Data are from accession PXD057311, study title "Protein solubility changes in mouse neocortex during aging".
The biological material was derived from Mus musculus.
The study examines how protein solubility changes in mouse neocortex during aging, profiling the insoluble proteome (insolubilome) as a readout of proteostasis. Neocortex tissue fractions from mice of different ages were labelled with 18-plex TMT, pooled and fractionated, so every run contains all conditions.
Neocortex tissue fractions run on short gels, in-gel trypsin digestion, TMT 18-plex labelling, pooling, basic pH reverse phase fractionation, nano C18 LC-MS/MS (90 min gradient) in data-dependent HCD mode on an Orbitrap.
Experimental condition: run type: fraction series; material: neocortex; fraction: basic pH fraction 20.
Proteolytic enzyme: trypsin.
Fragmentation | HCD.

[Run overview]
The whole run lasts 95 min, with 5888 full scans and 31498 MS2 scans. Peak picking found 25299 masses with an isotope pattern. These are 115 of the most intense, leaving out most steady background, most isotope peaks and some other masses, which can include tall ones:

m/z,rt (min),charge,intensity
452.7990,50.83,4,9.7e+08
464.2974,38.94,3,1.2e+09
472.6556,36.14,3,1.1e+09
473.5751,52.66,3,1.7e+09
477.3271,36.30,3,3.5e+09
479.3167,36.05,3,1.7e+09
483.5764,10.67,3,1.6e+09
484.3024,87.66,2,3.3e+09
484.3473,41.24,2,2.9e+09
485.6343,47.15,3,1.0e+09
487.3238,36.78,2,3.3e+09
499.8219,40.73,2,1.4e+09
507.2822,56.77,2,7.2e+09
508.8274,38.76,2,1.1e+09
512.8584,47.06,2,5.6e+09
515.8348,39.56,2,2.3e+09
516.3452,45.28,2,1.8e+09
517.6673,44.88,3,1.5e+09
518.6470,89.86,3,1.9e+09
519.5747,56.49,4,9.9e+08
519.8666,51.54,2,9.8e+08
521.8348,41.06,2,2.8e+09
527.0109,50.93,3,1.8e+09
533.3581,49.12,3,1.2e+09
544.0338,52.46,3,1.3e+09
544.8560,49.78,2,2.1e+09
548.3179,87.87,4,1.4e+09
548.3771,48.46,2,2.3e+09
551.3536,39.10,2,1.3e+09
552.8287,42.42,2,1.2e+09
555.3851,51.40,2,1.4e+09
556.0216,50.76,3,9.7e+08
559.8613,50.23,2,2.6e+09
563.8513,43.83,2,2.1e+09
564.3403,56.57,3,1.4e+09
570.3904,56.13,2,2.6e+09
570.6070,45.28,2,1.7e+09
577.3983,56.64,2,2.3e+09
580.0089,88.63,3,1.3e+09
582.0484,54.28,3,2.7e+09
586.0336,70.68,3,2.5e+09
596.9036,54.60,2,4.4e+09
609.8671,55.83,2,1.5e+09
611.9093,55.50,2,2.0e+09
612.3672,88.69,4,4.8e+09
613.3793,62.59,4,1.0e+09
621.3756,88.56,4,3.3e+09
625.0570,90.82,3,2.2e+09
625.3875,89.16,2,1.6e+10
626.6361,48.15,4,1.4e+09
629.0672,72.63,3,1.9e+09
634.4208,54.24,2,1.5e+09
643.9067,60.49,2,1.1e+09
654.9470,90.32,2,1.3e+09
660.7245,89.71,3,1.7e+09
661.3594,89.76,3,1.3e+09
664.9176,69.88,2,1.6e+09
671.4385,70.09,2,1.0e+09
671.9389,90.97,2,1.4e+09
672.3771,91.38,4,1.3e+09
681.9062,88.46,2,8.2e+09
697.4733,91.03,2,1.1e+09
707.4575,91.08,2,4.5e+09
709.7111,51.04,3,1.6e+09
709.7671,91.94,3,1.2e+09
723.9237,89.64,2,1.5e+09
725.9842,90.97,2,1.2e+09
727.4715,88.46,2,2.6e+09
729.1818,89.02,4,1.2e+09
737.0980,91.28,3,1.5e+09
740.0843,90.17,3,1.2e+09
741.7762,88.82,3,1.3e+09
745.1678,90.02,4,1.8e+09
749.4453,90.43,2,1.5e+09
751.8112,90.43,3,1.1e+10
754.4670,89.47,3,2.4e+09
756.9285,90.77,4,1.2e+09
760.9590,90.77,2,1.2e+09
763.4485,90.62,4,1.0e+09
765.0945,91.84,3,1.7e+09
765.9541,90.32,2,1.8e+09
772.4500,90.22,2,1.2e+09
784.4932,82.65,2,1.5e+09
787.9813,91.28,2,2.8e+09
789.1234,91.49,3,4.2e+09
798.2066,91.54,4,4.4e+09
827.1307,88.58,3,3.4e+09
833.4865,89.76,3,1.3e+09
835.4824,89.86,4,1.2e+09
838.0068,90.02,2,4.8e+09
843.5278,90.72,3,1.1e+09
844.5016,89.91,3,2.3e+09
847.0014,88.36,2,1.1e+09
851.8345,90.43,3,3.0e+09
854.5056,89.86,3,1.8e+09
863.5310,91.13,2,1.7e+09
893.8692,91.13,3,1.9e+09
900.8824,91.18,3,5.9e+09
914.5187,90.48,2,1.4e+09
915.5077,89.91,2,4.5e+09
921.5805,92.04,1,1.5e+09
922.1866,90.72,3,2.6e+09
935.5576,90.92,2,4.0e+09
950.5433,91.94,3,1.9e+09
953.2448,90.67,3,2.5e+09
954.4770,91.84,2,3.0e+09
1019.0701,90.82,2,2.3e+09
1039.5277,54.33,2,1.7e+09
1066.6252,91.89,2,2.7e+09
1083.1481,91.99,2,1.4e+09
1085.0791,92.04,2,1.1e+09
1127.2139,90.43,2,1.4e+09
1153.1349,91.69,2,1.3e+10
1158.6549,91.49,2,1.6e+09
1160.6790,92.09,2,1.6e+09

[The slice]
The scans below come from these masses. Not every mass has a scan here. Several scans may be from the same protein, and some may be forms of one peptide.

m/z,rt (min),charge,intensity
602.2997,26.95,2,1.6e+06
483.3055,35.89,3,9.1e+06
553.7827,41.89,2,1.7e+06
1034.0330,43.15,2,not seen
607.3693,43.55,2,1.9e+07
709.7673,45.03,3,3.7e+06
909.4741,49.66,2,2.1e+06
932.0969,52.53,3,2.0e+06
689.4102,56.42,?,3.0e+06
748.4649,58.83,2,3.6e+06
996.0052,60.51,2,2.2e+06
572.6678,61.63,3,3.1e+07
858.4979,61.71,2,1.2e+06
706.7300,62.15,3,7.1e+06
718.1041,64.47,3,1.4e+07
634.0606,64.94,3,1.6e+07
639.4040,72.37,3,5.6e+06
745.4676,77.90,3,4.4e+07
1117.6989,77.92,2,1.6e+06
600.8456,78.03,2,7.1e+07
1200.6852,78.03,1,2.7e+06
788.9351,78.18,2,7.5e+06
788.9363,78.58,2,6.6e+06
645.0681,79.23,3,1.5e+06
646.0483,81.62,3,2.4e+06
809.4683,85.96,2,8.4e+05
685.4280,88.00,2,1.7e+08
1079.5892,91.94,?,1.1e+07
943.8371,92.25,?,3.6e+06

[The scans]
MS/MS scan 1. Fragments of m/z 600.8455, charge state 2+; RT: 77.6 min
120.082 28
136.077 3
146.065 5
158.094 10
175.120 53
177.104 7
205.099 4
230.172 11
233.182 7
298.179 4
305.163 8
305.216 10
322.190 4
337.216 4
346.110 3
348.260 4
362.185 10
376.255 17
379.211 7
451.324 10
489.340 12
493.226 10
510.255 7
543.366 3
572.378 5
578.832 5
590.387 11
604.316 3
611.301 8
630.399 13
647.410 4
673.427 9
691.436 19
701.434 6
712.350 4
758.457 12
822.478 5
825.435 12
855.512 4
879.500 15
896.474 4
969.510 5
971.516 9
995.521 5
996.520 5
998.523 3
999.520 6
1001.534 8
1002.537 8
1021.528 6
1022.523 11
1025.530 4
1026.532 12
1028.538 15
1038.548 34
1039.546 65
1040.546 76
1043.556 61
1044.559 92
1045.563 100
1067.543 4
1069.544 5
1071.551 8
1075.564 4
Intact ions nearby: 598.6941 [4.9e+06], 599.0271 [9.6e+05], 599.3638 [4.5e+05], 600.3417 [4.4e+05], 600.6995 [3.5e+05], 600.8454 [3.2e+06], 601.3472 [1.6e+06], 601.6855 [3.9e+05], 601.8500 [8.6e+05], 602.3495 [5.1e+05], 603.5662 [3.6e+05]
What it could be:
- [TMTpro]-ALTTMGFR (confidence 99%)
Source protein: Sorcin (Sri, Q6P069)
What each peak is:
175.120: y1
322.190: y2
379.211: y3
510.255: y4
611.301: y5
712.350: y6
825.435: y7
376.255: b1
489.340: b2
590.387: b3
691.436: b4
822.478: b5
879.500: b6
158.094: y1-NH3
305.163: y2-NH3
362.185: y3-NH3
493.226: y4-NH3
572.378: b3-H2O
673.427: b4-H2O
348.260: a1
120.082: immonium F
305.216: tag ion

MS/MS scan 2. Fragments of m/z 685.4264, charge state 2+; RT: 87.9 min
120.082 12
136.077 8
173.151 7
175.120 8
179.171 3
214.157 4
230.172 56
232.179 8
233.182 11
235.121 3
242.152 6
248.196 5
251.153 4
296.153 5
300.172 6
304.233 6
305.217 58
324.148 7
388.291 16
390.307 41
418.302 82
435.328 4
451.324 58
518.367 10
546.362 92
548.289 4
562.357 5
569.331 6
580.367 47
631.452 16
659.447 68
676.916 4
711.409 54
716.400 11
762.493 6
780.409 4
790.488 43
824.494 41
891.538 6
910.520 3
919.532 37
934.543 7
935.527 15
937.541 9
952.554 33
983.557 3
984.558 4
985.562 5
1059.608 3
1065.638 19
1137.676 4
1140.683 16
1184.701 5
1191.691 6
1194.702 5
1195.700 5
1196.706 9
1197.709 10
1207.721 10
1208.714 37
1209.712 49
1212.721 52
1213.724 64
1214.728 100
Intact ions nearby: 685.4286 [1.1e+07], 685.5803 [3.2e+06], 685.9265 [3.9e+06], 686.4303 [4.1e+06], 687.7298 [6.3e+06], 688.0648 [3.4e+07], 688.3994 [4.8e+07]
What it could be:
- [TMTpro]-AGLLMEK[TMTpro] (confidence 50%)
Source protein: Mucin-2 (Muc5b, E9Q5I3), if the peptide is right
What each peak is:
451.324: y1
580.367: y2
711.409: y3
824.494: y4
546.362: b3
659.447: b4
790.488: b5
919.532: b6
562.357: y2-H2O
518.367: a3
631.452: a4
762.493: a5
891.538: a6
676.916: prec-NH3²⁺
305.217: tag ion

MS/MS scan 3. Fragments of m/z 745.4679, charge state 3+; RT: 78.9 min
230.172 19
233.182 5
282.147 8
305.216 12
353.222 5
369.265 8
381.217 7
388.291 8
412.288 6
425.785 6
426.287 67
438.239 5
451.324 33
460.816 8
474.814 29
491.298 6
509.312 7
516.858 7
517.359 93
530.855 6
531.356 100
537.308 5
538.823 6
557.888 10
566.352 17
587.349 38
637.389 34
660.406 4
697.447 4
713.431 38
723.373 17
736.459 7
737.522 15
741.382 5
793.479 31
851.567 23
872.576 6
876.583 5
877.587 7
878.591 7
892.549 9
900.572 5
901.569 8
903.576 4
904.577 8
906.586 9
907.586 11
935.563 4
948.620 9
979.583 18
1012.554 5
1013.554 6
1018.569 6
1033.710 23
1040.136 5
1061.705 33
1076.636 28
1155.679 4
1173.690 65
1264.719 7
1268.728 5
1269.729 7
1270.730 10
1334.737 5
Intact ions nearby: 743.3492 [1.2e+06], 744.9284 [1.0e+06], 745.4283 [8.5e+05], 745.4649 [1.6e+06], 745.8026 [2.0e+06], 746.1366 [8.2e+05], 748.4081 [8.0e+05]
What it could be:
- [TMTpro]-K[TMTpro]NPLPPSVGVADK[TMTpro] (confidence 99%)
Source protein: SERPINE1 mRNA-binding protein 1 (Serbp1, Q9CY58)
What each peak is:
451.324: y1
566.352: y2
637.389: y3
736.459: y4
793.479: y5
892.549: y6
979.583: y7
1076.636: y8
538.823: y8²⁺
1173.690: y9
587.349: y9²⁺
737.522: b1
369.265: b1²⁺
851.567: b2
426.287: b2²⁺
948.620: b3
474.814: b3²⁺
1061.705: b4
531.356: b4²⁺
1155.679: y9-H2O
1033.710: a4
282.147: int. PPS
381.217: int. PPSV
438.239: int. PPSVG
537.308: int. PPSVGV
305.216: tag ion

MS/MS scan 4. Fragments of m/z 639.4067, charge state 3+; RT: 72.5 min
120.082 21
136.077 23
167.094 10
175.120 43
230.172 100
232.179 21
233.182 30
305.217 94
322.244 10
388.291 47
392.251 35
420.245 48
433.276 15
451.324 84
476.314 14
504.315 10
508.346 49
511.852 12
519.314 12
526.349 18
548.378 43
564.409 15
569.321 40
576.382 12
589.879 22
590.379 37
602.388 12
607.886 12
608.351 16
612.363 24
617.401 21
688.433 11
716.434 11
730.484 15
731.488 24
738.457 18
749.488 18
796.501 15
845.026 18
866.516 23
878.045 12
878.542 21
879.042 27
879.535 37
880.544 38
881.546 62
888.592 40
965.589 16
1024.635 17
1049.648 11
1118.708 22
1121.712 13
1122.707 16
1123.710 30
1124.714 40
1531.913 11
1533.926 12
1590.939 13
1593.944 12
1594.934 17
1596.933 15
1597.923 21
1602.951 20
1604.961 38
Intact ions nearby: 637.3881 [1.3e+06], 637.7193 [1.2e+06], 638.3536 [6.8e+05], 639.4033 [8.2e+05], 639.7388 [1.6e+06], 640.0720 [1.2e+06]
What it could be:
- [TMTpro]-DVK[TMTpro]VQVMGK[TMTpro] (confidence 99%)
Source protein: Adenylyl cyclase-associated protein 1 (Cap1, P40124)
What each peak is:
451.324: y1
508.346: y2
738.457: y4
866.516: y5
965.589: y6
420.245: b1
519.314: b2
476.314: b3²⁺
589.879: b5²⁺
392.251: a1
305.217: tag ion

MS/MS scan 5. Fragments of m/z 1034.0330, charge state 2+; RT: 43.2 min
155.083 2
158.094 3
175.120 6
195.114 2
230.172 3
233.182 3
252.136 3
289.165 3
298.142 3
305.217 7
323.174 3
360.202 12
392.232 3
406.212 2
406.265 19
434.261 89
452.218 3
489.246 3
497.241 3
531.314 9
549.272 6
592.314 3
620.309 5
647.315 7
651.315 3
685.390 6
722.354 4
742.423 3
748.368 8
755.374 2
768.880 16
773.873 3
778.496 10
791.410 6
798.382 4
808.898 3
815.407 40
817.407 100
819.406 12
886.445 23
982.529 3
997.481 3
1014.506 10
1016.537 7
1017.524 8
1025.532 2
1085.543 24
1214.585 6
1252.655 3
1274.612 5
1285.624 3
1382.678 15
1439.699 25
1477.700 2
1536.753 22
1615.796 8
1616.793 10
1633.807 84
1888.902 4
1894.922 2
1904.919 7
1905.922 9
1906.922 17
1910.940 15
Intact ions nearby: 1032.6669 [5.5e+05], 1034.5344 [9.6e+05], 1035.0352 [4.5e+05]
What it could be:
- [TMTpro]-EPPGPAEAQAPAGTEAGGR (confidence 99%)
Source protein: Solute carrier family 35 member F3 (Slc35f3, Q1LZI2)
What each peak is:
175.120: y1
289.165: y3
360.202: y4
489.246: y5
647.315: y7
815.407: y9
886.445: y10
1014.506: y11
1085.543: y12
1214.585: y13
1285.624: y14
1382.678: y15
1439.699: y16
1536.753: y17
768.880: y17²⁺
1633.807: y18
817.407: y18²⁺
434.261: b1
531.314: b2
685.390: b4
982.529: b7
1252.655: b10
158.094: y1-NH3
798.382: y9-NH3
997.481: y11-NH3
1615.796: y18-H2O
1616.793: y18-NH3
808.898: y18-NH3²⁺
406.265: a1
155.083: int. PG
195.114: int. PP
252.136: int. PPG
298.142: int. PAE
323.174: int. PGPA
452.218: int. PGPAE
497.241: int. PAEAQ
549.272: int. PPGPAE
305.217: tag ion

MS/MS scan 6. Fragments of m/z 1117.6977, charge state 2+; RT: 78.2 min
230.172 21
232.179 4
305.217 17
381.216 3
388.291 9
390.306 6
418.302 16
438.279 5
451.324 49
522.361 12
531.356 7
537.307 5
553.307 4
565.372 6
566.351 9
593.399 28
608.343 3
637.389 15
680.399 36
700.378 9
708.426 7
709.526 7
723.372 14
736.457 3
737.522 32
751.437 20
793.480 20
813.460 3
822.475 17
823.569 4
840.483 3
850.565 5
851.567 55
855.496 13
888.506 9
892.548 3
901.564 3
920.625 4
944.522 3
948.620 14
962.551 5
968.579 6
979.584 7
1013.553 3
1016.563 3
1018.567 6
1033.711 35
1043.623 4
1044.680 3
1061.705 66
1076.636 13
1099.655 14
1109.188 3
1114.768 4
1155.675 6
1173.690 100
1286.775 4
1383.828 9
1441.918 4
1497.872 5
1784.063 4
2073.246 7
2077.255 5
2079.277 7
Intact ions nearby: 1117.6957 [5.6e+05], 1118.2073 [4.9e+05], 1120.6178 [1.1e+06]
Same neutral mass as scan 3, at another charge. Recurring here: scan 3's y2, y3, y4, y5, y6, y7, y8 and y9.
What it could be:
- [TMTpro]-K[TMTpro]NPLPPSVGVADK[TMTpro] (confidence 99%)
Source protein: SERPINE1 mRNA-binding protein 1 (Serbp1, Q9CY58)
What each peak is:
451.324: y1
566.351: y2
637.389: y3
736.457: y4
793.480: y5
892.548: y6
979.584: y7
1076.636: y8
1173.690: y9
1286.775: y10
1383.828: y11
1497.872: y12
737.522: b1
851.567: b2
948.620: b3
1061.705: b4
1441.918: b8
1784.063: b12
962.551: y7-NH3
1155.675: y9-H2O
1044.680: b4-NH3
709.526: a1
823.569: a2
920.625: a3
1033.711: a4
1109.188: prec-NH3²⁺
381.216: int. PPSV
537.307: int. PPSVGV
305.217: tag ion

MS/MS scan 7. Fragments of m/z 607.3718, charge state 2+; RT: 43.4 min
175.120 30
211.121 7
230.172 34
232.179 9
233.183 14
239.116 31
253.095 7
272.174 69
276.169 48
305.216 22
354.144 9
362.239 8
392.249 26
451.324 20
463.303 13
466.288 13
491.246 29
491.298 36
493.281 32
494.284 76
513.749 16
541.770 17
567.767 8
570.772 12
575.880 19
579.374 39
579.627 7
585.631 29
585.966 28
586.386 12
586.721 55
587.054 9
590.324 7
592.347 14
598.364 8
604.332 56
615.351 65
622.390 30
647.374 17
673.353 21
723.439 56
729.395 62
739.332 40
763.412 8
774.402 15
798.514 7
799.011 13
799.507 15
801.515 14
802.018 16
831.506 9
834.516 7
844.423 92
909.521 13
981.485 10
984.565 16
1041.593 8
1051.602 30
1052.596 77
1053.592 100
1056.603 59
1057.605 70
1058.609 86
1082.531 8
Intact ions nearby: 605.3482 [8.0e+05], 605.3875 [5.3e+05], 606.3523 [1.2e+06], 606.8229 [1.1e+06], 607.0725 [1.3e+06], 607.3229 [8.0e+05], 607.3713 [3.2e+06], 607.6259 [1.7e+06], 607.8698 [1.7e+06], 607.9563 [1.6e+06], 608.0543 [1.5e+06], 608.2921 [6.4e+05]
What it could be:
- [TMTpro]-MVGGGGK[TMTpro] (confidence 70%)
Source protein: Histone PARylation factor 1 (Hpf1, Q8CFE2), if the peptide is right
What each peak is:
451.324: y1
622.390: y4
592.347: b3
763.412: b6
598.364: prec-H2O²⁺
305.216: tag ion

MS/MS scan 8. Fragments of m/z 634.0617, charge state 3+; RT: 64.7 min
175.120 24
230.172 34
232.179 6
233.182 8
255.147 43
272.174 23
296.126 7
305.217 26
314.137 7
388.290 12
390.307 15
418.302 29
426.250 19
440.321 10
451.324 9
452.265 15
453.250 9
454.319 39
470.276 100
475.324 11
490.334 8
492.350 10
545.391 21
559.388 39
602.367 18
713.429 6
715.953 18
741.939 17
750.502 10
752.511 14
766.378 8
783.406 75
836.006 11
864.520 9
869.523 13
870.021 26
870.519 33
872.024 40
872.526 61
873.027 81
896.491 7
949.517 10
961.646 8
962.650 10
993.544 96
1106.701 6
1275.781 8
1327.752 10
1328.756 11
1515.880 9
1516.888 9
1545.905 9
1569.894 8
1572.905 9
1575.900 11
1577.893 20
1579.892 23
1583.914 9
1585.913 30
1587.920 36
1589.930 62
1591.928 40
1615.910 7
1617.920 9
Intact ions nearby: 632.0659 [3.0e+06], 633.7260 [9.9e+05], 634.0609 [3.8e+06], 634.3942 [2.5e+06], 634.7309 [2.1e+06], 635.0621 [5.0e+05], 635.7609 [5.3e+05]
What it could be:
- [TMTpro]-LGK[TMTpro]PIPSEPTPR (confidence 99%)
Source protein: Zinc finger RNA binding protein 2 (Zfr2, E9Q5M4)
What each peak is:
175.120: y1
272.174: y2
470.276: y4
783.406: y7
896.491: y8
993.544: y9
713.429: y10²⁺
741.939: y11²⁺
418.302: b1
475.324: b2
454.319: b3²⁺
559.388: b5²⁺
715.953: b8²⁺
255.147: y2-NH3
452.265: y4-H2O
453.250: y4-NH3
766.378: y7-NH3
390.307: a1
296.126: int. PSE-H2O
314.137: int. PSE
490.334: int. GK[TMTpro]
305.217: tag ion

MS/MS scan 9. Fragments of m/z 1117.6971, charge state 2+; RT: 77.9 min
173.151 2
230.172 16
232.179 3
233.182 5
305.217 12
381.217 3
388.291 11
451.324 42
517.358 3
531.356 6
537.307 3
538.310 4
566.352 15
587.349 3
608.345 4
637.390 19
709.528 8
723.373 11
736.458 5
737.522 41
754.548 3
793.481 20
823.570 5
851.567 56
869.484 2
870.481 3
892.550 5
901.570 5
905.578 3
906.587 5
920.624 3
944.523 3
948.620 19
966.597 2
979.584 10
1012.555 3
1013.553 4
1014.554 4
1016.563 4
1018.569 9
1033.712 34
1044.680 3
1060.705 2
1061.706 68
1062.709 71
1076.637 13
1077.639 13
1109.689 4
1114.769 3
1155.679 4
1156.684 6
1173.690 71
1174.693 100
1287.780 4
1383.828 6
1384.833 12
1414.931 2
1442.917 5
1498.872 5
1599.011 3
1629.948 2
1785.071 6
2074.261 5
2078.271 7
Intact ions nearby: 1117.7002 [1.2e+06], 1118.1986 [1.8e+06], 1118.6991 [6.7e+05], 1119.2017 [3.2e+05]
The same precursor as scan 6 and at about the same time. Shared peaks include scan 6's y3, y4, y5, y6, y7, y8, y9 and y11.
What it could be:
- [TMTpro]-K[TMTpro]NPLPPSVGVADK[TMTpro] (confidence 99%)
Source protein: SERPINE1 mRNA-binding protein 1 (Serbp1, Q9CY58)
What each peak is:
451.324: y1
566.352: y2
637.390: y3
736.458: y4
793.481: y5
892.550: y6
979.584: y7
1076.637: y8
1173.690: y9
587.349: y9²⁺
1383.828: y11
737.522: b1
851.567: b2
948.620: b3
1061.706: b4
1155.679: y9-H2O
1044.680: b4-NH3
709.528: a1
823.570: a2
920.624: a3
1033.712: a4
381.217: int. PPSV
537.307: int. PPSVGV
305.217: tag ion
1062.709: b4+i
1077.639: y8+i
1174.693: y9+i

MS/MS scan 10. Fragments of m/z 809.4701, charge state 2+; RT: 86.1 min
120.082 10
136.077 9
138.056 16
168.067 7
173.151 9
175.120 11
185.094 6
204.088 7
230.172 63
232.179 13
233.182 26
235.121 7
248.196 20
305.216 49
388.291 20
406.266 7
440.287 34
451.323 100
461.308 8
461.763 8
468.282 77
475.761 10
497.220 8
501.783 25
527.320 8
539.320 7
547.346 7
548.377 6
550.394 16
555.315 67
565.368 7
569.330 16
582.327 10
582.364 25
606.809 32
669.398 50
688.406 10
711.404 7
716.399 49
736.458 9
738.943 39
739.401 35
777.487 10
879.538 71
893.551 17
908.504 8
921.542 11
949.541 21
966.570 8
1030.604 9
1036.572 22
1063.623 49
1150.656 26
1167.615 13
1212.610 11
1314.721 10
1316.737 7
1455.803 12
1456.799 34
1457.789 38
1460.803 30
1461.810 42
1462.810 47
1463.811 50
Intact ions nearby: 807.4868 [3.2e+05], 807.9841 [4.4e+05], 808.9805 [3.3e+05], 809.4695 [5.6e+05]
What it could be:
- [TMTpro]-YSPSPLSMK[TMTpro] (confidence 99%)
Source protein: [Pyruvate dehydrogenase (acetyl-transferring)] kinase isozyme 4, mitochondrial (Pdk4, O70571)
What each peak is:
451.323: y1
582.364: y2
669.398: y3
879.538: y5
966.570: y6
1063.623: y7
1150.656: y8
468.282: b1
555.315: b2
739.401: b4
949.541: b6
1036.572: b7
1167.615: b8
440.287: a1
527.320: a2
711.404: a4
921.542: a6
185.094: int. SP
136.077: immonium Y
305.216: tag ion
Probably mixed in: [TMTpro]-TYFPHFDVSHGSAQVK[TMTpro] [z=3] - y2 550.394, b2 569.330, b3 716.399, y6 893.551, y7 1030.604, b7 1212.610

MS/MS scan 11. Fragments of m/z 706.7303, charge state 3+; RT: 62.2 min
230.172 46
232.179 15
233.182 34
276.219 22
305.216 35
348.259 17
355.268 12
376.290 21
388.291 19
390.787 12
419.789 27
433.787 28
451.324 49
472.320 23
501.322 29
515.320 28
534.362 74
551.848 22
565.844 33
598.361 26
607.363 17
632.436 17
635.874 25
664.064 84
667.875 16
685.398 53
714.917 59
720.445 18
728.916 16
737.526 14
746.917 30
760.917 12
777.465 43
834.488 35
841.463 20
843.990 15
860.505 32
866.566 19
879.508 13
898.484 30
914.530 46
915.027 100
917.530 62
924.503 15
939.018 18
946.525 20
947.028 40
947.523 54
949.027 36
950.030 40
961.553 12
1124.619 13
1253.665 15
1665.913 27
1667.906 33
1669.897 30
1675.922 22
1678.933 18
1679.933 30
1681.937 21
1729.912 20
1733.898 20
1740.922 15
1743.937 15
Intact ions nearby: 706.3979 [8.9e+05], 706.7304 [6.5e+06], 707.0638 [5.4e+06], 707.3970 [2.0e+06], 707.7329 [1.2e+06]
What it could be:
- [TMTpro]-K[TMTpro]EYTM[Oxidation]GWM[Oxidation]K[TMTpro] (confidence 90%)
Source protein: NAD-dependent protein deacetylase sirtuin-2 (Sirt2, Q8VDQ8)
What each peak is:
451.324: y1
598.361: y2
841.463: y4
737.526: b1
866.566: b2
433.787: b2²⁺
515.320: b3²⁺
565.844: b4²⁺
667.875: b6²⁺
760.917: b7²⁺
534.362: y2-CH4SO
720.445: y3-CH4SO
777.465: y4-CH4SO
924.503: y5-CH4SO
685.398: prec-CH4SO³⁺
305.216: tag ion

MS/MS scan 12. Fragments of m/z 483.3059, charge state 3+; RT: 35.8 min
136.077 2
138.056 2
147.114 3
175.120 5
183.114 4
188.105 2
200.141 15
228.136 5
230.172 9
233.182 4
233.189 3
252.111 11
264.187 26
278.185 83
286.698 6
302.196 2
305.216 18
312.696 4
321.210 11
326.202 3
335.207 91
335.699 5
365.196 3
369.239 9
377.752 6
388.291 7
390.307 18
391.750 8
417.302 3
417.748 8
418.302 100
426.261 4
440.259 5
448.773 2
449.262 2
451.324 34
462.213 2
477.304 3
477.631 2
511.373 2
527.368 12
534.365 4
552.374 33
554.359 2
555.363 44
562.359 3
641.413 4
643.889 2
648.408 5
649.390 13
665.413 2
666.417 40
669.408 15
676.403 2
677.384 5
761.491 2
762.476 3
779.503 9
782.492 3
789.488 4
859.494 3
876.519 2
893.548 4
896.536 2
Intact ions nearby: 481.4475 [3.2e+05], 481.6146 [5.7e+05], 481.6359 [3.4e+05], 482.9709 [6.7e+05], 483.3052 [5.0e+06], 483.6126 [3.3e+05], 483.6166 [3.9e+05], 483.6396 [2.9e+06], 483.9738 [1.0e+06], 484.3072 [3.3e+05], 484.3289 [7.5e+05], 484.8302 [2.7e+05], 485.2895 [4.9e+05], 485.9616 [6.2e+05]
What it could be:
- [TMTpro]-LHNLNTK[TMTpro] (confidence 99%)
Source protein: Alpha-amylase 1 (Amy1, P00687) (or a close relative)
What each peak is:
451.324: y1
552.374: y2
666.417: y3
779.503: y4
893.548: y5
418.302: b1
555.363: b2
278.185: b2²⁺
669.408: b3
335.207: b3²⁺
782.492: b4
391.750: b4²⁺
896.536: b5
448.773: b5²⁺
534.365: y2-H2O
648.408: y3-H2O
649.390: y3-NH3
761.491: y4-H2O
762.476: y4-NH3
876.519: y5-NH3
326.202: b3-H2O²⁺
440.259: b5-NH3²⁺
390.307: a1
527.368: a2
641.413: a3
477.304: prec-H2O³⁺
477.631: prec-NH3³⁺
200.141: int. NL-CO
228.136: int. NL
252.111: int. HN
365.196: int. HNL
305.216: tag ion

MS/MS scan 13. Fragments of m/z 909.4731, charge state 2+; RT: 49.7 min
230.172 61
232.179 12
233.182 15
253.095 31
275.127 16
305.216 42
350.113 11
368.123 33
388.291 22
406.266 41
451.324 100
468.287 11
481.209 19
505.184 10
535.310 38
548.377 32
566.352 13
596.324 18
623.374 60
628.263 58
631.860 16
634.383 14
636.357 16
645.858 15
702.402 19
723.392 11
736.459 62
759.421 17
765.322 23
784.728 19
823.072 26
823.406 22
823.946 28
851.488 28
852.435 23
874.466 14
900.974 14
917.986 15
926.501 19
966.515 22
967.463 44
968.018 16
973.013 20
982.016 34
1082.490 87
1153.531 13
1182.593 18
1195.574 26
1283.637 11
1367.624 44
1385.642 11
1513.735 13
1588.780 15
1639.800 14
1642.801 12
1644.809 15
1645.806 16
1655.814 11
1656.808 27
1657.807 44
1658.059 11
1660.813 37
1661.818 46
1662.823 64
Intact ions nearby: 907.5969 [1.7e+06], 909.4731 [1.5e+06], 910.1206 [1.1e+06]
What it could be:
- [TMTpro]-TETSEDDLGDK[TMTpro] (confidence 99%)
Source protein: Receptor expression-enhancing protein 2 (Reep2, Q8VCD6)
What each peak is:
451.324: y1
566.352: y2
623.374: y3
736.459: y4
851.488: y5
966.515: y6
1182.593: y8
1283.637: y9
406.266: b1
535.310: b2
636.357: b3
723.392: b4
852.435: b5
967.463: b6
1082.490: b7
1195.574: b8
1367.624: b10
305.216: tag ion

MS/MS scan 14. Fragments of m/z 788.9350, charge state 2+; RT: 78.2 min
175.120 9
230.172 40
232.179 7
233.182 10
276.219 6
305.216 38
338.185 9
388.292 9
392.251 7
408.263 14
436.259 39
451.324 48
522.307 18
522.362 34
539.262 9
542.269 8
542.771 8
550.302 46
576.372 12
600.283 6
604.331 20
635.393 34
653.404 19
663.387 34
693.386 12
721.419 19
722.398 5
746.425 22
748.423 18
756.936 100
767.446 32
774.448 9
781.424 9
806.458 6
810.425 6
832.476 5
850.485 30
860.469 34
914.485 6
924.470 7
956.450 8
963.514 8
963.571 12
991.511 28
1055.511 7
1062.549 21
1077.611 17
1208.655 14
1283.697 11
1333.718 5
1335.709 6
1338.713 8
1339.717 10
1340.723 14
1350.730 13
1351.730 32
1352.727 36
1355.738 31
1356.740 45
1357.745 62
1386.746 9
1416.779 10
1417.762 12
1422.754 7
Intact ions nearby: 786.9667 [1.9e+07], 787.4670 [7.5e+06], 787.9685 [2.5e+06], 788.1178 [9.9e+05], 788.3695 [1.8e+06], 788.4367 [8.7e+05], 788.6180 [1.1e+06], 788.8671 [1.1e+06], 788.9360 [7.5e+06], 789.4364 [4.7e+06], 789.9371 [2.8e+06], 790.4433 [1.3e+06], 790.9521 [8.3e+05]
What it could be:
- [TMTpro]-MNLM[Oxidation]NMAK[TMTpro] (confidence 99%)
Source protein: Protein RUFY3 (Rufy3, Q9D394)
What each peak is:
451.324: y1
522.362: y2
653.404: y3
767.446: y4
914.485: y5
436.259: b1
550.302: b2
663.387: b3
810.425: b4
924.470: b5
1055.511: b6
850.485: y5-CH4SO
963.571: y6-CH4SO
1077.611: y7-CH4SO
746.425: b4-CH4SO
860.469: b5-CH4SO
991.511: b6-CH4SO
1062.549: b7-CH4SO
408.263: a1
522.307: a2
635.393: a3
756.936: prec-CH4SO²⁺
305.216: tag ion

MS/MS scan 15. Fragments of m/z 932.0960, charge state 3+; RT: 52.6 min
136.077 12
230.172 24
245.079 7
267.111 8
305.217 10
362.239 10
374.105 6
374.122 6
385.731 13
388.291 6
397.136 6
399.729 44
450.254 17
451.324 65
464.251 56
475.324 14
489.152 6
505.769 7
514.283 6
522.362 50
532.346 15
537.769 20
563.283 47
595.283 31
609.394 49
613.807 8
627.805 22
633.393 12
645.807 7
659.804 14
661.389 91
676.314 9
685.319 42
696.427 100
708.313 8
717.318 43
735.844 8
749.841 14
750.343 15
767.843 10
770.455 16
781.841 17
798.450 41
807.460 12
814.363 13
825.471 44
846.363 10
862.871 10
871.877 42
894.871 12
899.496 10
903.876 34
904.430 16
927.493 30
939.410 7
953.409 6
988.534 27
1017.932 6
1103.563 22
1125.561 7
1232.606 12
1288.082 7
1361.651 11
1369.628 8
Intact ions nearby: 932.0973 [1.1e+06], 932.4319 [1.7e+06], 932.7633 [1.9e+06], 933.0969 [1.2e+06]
What it could be:
- [TMTpro]-GLGEHEM[Oxidation]DEDEEDYESSAK[TMTpro] (confidence 99%)
Source protein: Leucyl-cystinyl aminopeptidase (Lnpep, Q8C129)
What each peak is:
451.324: y1
522.362: y2
609.394: y3
696.427: y4
825.471: y5
988.534: y6
1103.563: y7
1232.606: y8
1361.651: y9
362.239: b1
475.324: b2
532.346: b3
661.389: b4
798.450: b5
399.729: b5²⁺
927.493: b6
464.251: b6²⁺
537.769: b7²⁺
595.283: b8²⁺
659.804: b9²⁺
717.318: b10²⁺
781.841: b11²⁺
846.363: b12²⁺
903.876: b13²⁺
807.460: y5-H2O
1125.561: b8-CH4SO
1369.628: b10-CH4SO
708.313: b10-H2O²⁺
894.871: b13-H2O²⁺
633.393: a4
770.455: a5
899.496: a6
245.079: int. DE
267.111: int. EH
374.122: int. EDE
489.152: int. DEDE
136.077: immonium Y
305.217: tag ion

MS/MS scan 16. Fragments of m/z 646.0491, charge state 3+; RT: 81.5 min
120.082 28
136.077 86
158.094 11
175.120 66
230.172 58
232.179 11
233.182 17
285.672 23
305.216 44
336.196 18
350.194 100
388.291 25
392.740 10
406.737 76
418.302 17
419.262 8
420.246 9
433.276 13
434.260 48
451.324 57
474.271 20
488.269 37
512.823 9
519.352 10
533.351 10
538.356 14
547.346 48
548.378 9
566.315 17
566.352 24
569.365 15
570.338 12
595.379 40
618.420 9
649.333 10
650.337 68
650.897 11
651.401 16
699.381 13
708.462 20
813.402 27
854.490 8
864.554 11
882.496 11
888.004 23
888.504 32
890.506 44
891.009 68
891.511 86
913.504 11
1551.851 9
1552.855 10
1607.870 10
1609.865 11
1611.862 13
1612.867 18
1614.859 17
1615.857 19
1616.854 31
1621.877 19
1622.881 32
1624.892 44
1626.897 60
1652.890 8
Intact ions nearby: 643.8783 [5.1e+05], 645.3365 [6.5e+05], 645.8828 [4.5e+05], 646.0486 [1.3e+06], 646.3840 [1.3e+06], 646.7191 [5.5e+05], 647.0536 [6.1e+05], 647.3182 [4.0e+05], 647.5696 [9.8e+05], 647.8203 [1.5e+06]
What it could be:
- [TMTpro]-EASK[TMTpro]LYFNSLR (confidence 99%)
Source protein: [Pyruvate dehydrogenase [acetyl-transferring]]-phosphatase 1, mitochondrial (Pdp1, Q3UV70)
What each peak is:
175.120: y1
434.260: b1
512.823: b4²⁺
569.365: b5²⁺
650.897: b6²⁺
158.094: y1-NH3
120.082: immonium F
136.077: immonium Y
305.216: tag ion
651.401: b6²⁺+i

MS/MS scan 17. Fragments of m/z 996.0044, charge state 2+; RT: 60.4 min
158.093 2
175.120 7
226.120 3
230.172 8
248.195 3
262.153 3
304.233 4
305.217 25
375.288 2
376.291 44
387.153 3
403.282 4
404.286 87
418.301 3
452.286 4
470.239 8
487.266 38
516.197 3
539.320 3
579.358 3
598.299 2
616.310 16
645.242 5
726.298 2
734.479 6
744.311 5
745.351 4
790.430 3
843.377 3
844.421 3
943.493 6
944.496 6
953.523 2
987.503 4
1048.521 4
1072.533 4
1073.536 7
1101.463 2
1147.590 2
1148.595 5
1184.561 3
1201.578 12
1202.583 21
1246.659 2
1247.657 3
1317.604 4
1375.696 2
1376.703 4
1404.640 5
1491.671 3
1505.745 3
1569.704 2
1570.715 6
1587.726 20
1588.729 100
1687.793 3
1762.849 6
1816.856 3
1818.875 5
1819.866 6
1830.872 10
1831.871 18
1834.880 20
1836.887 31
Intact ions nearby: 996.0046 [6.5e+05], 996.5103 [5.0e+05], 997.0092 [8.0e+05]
What it could be:
- [TMTpro]-VPSSDEEVVEEPQSR (confidence 99%)
Source protein: 182 kDa tankyrase-1-binding protein (Tnks1bp1, P58871)
What each peak is:
175.120: y1
262.153: y2
487.266: y4
616.310: y5
745.351: y6
844.421: y7
943.493: y8
1072.533: y9
1201.578: y10
1587.726: y14
404.286: b1
790.430: b5
1048.521: b7
1147.590: b8
1246.659: b9
1375.696: b10
158.093: y1-NH3
470.239: y4-NH3
598.299: y5-H2O
1184.561: y10-NH3
1569.704: y14-H2O
376.291: a1
226.120: int. PQ
387.153: int. PSSD
516.197: int. PSSDE
645.242: int. PSSDEE
305.217: tag ion
944.496: y8+i

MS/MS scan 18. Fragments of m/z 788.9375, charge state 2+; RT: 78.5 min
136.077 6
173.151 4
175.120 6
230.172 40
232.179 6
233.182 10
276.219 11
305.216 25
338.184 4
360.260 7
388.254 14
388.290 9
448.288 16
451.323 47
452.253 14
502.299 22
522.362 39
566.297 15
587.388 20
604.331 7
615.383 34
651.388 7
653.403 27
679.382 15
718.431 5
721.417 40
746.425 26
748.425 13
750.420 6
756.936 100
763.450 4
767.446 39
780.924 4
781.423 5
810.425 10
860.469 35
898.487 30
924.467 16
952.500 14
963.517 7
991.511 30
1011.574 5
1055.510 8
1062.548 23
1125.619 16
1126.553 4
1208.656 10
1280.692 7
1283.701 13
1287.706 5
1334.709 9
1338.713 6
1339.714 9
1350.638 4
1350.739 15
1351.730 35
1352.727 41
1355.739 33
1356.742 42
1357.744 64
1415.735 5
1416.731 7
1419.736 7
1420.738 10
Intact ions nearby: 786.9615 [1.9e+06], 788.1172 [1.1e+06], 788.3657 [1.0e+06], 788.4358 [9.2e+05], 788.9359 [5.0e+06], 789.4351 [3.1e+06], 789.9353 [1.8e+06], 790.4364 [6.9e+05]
Same precursor as scan 14 and at about the same time. A modification may sit on another residue here, which would move the fragments between the two sites. The peaks in common include that scan's b4, b5, b6, y1, y2, y3 and y4.
What it could be:
- [TMTpro]-M[Oxidation]NLMNMAK[TMTpro] (confidence 99%)
Source protein: Protein RUFY3 (Rufy3, Q9D394)
What each peak is:
451.323: y1
522.362: y2
653.403: y3
767.446: y4
898.487: y5
1011.574: y6
1125.619: y7
452.253: b1
566.297: b2
679.382: b3
810.425: b4
924.467: b5
1055.510: b6
1126.553: b7
750.420: y4-NH3
502.299: b2-CH4SO
615.383: b3-CH4SO
746.425: b4-CH4SO
860.469: b5-CH4SO
991.511: b6-CH4SO
1062.548: b7-CH4SO
651.388: a3
756.936: prec-CH4SO²⁺
305.216: tag ion

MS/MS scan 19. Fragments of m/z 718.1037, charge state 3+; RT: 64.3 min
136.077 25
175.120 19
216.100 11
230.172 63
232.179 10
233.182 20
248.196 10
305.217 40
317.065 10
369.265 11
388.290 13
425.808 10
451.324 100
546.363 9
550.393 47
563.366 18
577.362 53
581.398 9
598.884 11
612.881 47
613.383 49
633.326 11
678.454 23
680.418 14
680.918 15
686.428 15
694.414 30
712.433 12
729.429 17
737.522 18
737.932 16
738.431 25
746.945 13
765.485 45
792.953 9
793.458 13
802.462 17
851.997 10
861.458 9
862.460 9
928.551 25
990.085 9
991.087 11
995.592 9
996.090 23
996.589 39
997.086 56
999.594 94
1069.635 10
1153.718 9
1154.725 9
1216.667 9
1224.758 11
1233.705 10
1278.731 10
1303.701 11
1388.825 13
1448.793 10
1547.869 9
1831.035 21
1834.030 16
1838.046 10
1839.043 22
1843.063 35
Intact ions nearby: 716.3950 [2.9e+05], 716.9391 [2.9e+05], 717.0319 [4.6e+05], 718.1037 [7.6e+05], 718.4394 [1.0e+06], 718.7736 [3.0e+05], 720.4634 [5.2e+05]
What it could be:
- [TMTpro]-K[TMTpro]LSSEAYSQVK[TMTpro] (confidence 99%)
Source protein: RNA cytosine C(5)-methyltransferase NSUN2 (Nsun2, Q1HFZ0)
What each peak is:
451.324: y1
550.393: y2
678.454: y3
765.485: y4
928.551: y5
999.594: y6
737.522: b1
369.265: b1²⁺
425.808: b2²⁺
1153.718: b5
577.362: b5²⁺
1224.758: b6
612.881: b6²⁺
694.414: b7²⁺
737.932: b8²⁺
792.953: b9-H2O²⁺
712.433: prec-NH3³⁺
216.100: int. SQ
136.077: immonium Y
305.217: tag ion
613.383: b6²⁺+i
738.431: b8²⁺+i
793.458: b9-H2O²⁺+i
1154.725: b5+i

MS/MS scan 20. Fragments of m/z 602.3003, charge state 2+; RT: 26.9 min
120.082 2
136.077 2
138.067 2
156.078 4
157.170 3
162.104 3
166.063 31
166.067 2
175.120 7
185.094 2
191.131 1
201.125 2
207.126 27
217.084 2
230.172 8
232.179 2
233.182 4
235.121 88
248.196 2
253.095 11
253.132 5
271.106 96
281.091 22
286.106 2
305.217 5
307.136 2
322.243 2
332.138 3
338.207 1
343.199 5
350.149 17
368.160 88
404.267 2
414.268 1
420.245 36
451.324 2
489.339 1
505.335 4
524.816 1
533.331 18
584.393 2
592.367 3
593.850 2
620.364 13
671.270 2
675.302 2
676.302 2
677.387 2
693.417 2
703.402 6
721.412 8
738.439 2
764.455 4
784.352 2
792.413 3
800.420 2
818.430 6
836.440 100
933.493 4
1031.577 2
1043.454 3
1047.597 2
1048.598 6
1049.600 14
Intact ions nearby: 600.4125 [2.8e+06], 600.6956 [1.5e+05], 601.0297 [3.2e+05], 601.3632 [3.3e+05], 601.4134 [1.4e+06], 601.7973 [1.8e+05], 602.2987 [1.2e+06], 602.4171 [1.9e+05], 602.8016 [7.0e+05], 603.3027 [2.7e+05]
What it could be:
- [TMTpro]-DISTDPHD (confidence 98%)
Source protein: Transmembrane protein 141 (Tmem141, A2AJB2)
What each peak is:
271.106: y2
368.160: y3
671.270: y6
784.352: y7
420.245: b1
533.331: b2
620.364: b3
721.412: b4
836.440: b5
933.493: b6
253.095: y2-H2O
350.149: y3-H2O
703.402: b4-H2O
818.430: b5-H2O
505.335: a2
592.367: a3
693.417: a4
201.125: int. IS
207.126: int. PH-CO
217.084: int. TD
235.121: int. PH
305.217: tag ion

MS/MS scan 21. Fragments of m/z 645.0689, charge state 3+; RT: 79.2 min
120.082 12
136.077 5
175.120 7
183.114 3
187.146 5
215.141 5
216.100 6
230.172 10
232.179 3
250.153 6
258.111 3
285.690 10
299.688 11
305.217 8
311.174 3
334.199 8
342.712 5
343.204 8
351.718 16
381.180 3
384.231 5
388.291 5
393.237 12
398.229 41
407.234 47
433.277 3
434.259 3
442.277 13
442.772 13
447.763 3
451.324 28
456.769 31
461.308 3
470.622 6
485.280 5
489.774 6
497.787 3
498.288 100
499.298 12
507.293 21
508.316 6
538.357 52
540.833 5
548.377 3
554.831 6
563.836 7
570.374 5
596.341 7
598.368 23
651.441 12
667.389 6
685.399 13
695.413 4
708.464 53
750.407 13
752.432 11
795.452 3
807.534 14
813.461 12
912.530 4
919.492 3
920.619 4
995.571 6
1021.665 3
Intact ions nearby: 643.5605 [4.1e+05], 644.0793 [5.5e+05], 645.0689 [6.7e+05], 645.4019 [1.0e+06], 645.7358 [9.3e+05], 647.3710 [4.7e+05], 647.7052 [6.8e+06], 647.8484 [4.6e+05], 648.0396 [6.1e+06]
What it could be:
- [TMTpro]-HGVSQVTLVGISK[TMTpro] (confidence 99%)
Source protein: Putative RNA polymerase II subunit B1 CTD phosphatase Rpap2 (Rpap2, Q8VC34)
What each peak is:
451.324: y1
538.357: y2
651.441: y3
708.464: y4
807.534: y5
920.619: y6
1021.665: y7
442.277: b1
499.298: b2
250.153: b2²⁺
598.368: b3
299.688: b3²⁺
685.399: b4
343.204: b4²⁺
813.461: b5
407.234: b5²⁺
912.530: b6
456.769: b6²⁺
507.293: b7²⁺
563.836: b8²⁺
667.389: b4-H2O
334.199: b4-H2O²⁺
795.452: b5-H2O
398.229: b5-H2O²⁺
447.763: b6-H2O²⁺
995.571: b7-H2O
498.288: b7-H2O²⁺
554.831: b8-H2O²⁺
570.374: a3
187.146: int. TL-CO
215.141: int. TL
216.100: int. SQ
305.217: tag ion

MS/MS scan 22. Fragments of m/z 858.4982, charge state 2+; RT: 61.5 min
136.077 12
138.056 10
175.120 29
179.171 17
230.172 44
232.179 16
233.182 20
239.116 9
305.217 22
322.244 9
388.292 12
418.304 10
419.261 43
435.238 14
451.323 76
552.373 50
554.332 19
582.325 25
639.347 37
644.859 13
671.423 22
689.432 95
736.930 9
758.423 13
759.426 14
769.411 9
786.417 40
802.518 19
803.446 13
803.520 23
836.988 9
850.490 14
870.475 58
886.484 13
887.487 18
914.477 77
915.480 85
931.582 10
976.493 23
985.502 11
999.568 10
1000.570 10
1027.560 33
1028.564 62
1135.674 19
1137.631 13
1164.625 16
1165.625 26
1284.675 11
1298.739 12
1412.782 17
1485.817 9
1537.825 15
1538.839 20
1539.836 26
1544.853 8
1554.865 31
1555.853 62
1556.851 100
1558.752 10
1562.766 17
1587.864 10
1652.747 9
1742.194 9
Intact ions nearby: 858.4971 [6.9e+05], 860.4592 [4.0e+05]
What it could be:
- [TMTpro]-NYGFQIHTK[TMTpro] (confidence 99%)
Source protein: Myosin phosphatase Rho-interacting protein (Mprip, P97434) (or a close relative)
What each peak is:
451.323: y1
552.373: y2
689.432: y3
802.518: y4
419.261: b1
582.325: b2
639.347: b3
786.417: b4
914.477: b5
1027.560: b6
1164.625: b7
671.423: y3-H2O
554.332: a2
758.423: a4
886.484: a5
999.568: a6
136.077: immonium Y
305.217: tag ion
915.480: b5+i
1000.570: a6+i

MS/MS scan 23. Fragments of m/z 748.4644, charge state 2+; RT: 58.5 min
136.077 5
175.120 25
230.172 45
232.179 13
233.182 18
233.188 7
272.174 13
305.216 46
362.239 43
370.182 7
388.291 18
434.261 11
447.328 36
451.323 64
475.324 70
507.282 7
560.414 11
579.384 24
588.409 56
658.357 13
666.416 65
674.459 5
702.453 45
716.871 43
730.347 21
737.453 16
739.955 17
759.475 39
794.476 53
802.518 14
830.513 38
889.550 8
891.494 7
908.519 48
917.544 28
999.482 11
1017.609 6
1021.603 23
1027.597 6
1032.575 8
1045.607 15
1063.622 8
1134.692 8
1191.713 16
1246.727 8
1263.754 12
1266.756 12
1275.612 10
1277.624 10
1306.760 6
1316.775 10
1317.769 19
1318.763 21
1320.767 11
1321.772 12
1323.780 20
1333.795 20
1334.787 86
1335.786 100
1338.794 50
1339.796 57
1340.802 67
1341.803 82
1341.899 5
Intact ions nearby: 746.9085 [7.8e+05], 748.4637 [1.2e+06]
What it could be:
- [TMTpro]-GLLNGASQK[TMTpro] (confidence 99%)
Source protein: Splicing factor 3B subunit 3 (Sf3b3, Q921M3)
What each peak is:
451.323: y1
579.384: y2
666.416: y3
737.453: y4
794.476: y5
908.519: y6
1021.603: y7
1134.692: y8
362.239: b1
475.324: b2
588.409: b3
702.453: b4
759.475: b5
830.513: b6
917.544: b7
1045.607: b8
891.494: y6-NH3
1027.597: b8-H2O
447.328: a2
560.414: a3
674.459: a4
802.518: a6
889.550: a7
1017.609: a8
739.955: prec-NH3²⁺
305.216: tag ion

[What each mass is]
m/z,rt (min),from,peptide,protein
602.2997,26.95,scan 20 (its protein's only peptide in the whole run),[TMTpro]-DISTDPHD,Tmem141 (rests on one peptide)
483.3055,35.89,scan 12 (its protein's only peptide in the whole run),[TMTpro]-LHNLNTK[TMTpro],Amy1 (or a close relative) (rests on one peptide)
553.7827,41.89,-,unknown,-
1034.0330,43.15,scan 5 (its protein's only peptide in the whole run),[TMTpro]-EPPGPAEAQAPAGTEAGGR,Slc35f3 (rests on one peptide)
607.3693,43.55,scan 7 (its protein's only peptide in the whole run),[TMTpro]-MVGGGGK[TMTpro] (uncertain),"Hpf1, if the peptide is right (rests on one peptide)"
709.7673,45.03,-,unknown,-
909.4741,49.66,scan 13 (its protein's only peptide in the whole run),[TMTpro]-TETSEDDLGDK[TMTpro],Reep2 (rests on one peptide)
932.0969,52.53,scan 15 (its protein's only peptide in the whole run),[TMTpro]-GLGEHEM[Oxidation]DEDEEDYESSAK[TMTpro],Lnpep (rests on one peptide)
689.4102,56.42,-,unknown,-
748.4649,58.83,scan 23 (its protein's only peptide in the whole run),[TMTpro]-GLLNGASQK[TMTpro],Sf3b3 (rests on one peptide)
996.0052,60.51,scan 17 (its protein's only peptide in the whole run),[TMTpro]-VPSSDEEVVEEPQSR,Tnks1bp1 (rests on one peptide)
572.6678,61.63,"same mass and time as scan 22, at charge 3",[TMTpro]-NYGFQIHTK[TMTpro],Mprip (or a close relative)
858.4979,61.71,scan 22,[TMTpro]-NYGFQIHTK[TMTpro],Mprip (or a close relative)
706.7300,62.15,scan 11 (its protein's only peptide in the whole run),[TMTpro]-K[TMTpro]EYTM[Oxidation]GWM[Oxidation]K[TMTpro],Sirt2 (rests on one peptide)
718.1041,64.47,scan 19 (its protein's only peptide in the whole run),[TMTpro]-K[TMTpro]LSSEAYSQVK[TMTpro],Nsun2 (rests on one peptide)
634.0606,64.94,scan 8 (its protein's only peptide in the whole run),[TMTpro]-LGK[TMTpro]PIPSEPTPR,Zfr2 (rests on one peptide)
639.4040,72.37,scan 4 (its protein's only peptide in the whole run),[TMTpro]-DVK[TMTpro]VQVMGK[TMTpro],Cap1 (rests on one peptide)
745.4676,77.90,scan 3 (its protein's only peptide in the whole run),[TMTpro]-K[TMTpro]NPLPPSVGVADK[TMTpro],Serbp1 (rests on one peptide)
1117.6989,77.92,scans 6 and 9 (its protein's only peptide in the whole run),[TMTpro]-K[TMTpro]NPLPPSVGVADK[TMTpro],Serbp1 (rests on one peptide)
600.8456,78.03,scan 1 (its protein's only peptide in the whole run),[TMTpro]-ALTTMGFR,Sri (rests on one peptide)
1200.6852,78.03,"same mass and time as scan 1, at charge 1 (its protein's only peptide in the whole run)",[TMTpro]-ALTTMGFR,Sri (rests on one peptide)
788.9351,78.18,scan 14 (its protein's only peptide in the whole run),[TMTpro]-MNLM[Oxidation]NMAK[TMTpro],Rufy3 (rests on one peptide)
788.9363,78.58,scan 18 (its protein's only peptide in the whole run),[TMTpro]-M[Oxidation]NLMNMAK[TMTpro],Rufy3 (rests on one peptide)
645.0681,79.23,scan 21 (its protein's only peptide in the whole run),[TMTpro]-HGVSQVTLVGISK[TMTpro],Rpap2 (rests on one peptide)
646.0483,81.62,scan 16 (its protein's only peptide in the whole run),[TMTpro]-EASK[TMTpro]LYFNSLR,Pdp1 (rests on one peptide)
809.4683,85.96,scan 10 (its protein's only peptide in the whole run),[TMTpro]-YSPSPLSMK[TMTpro],Pdk4 (rests on one peptide)
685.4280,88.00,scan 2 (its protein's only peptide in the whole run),[TMTpro]-AGLLMEK[TMTpro] (only a guess),"Muc5b, if the peptide is right (rests on one peptide)"
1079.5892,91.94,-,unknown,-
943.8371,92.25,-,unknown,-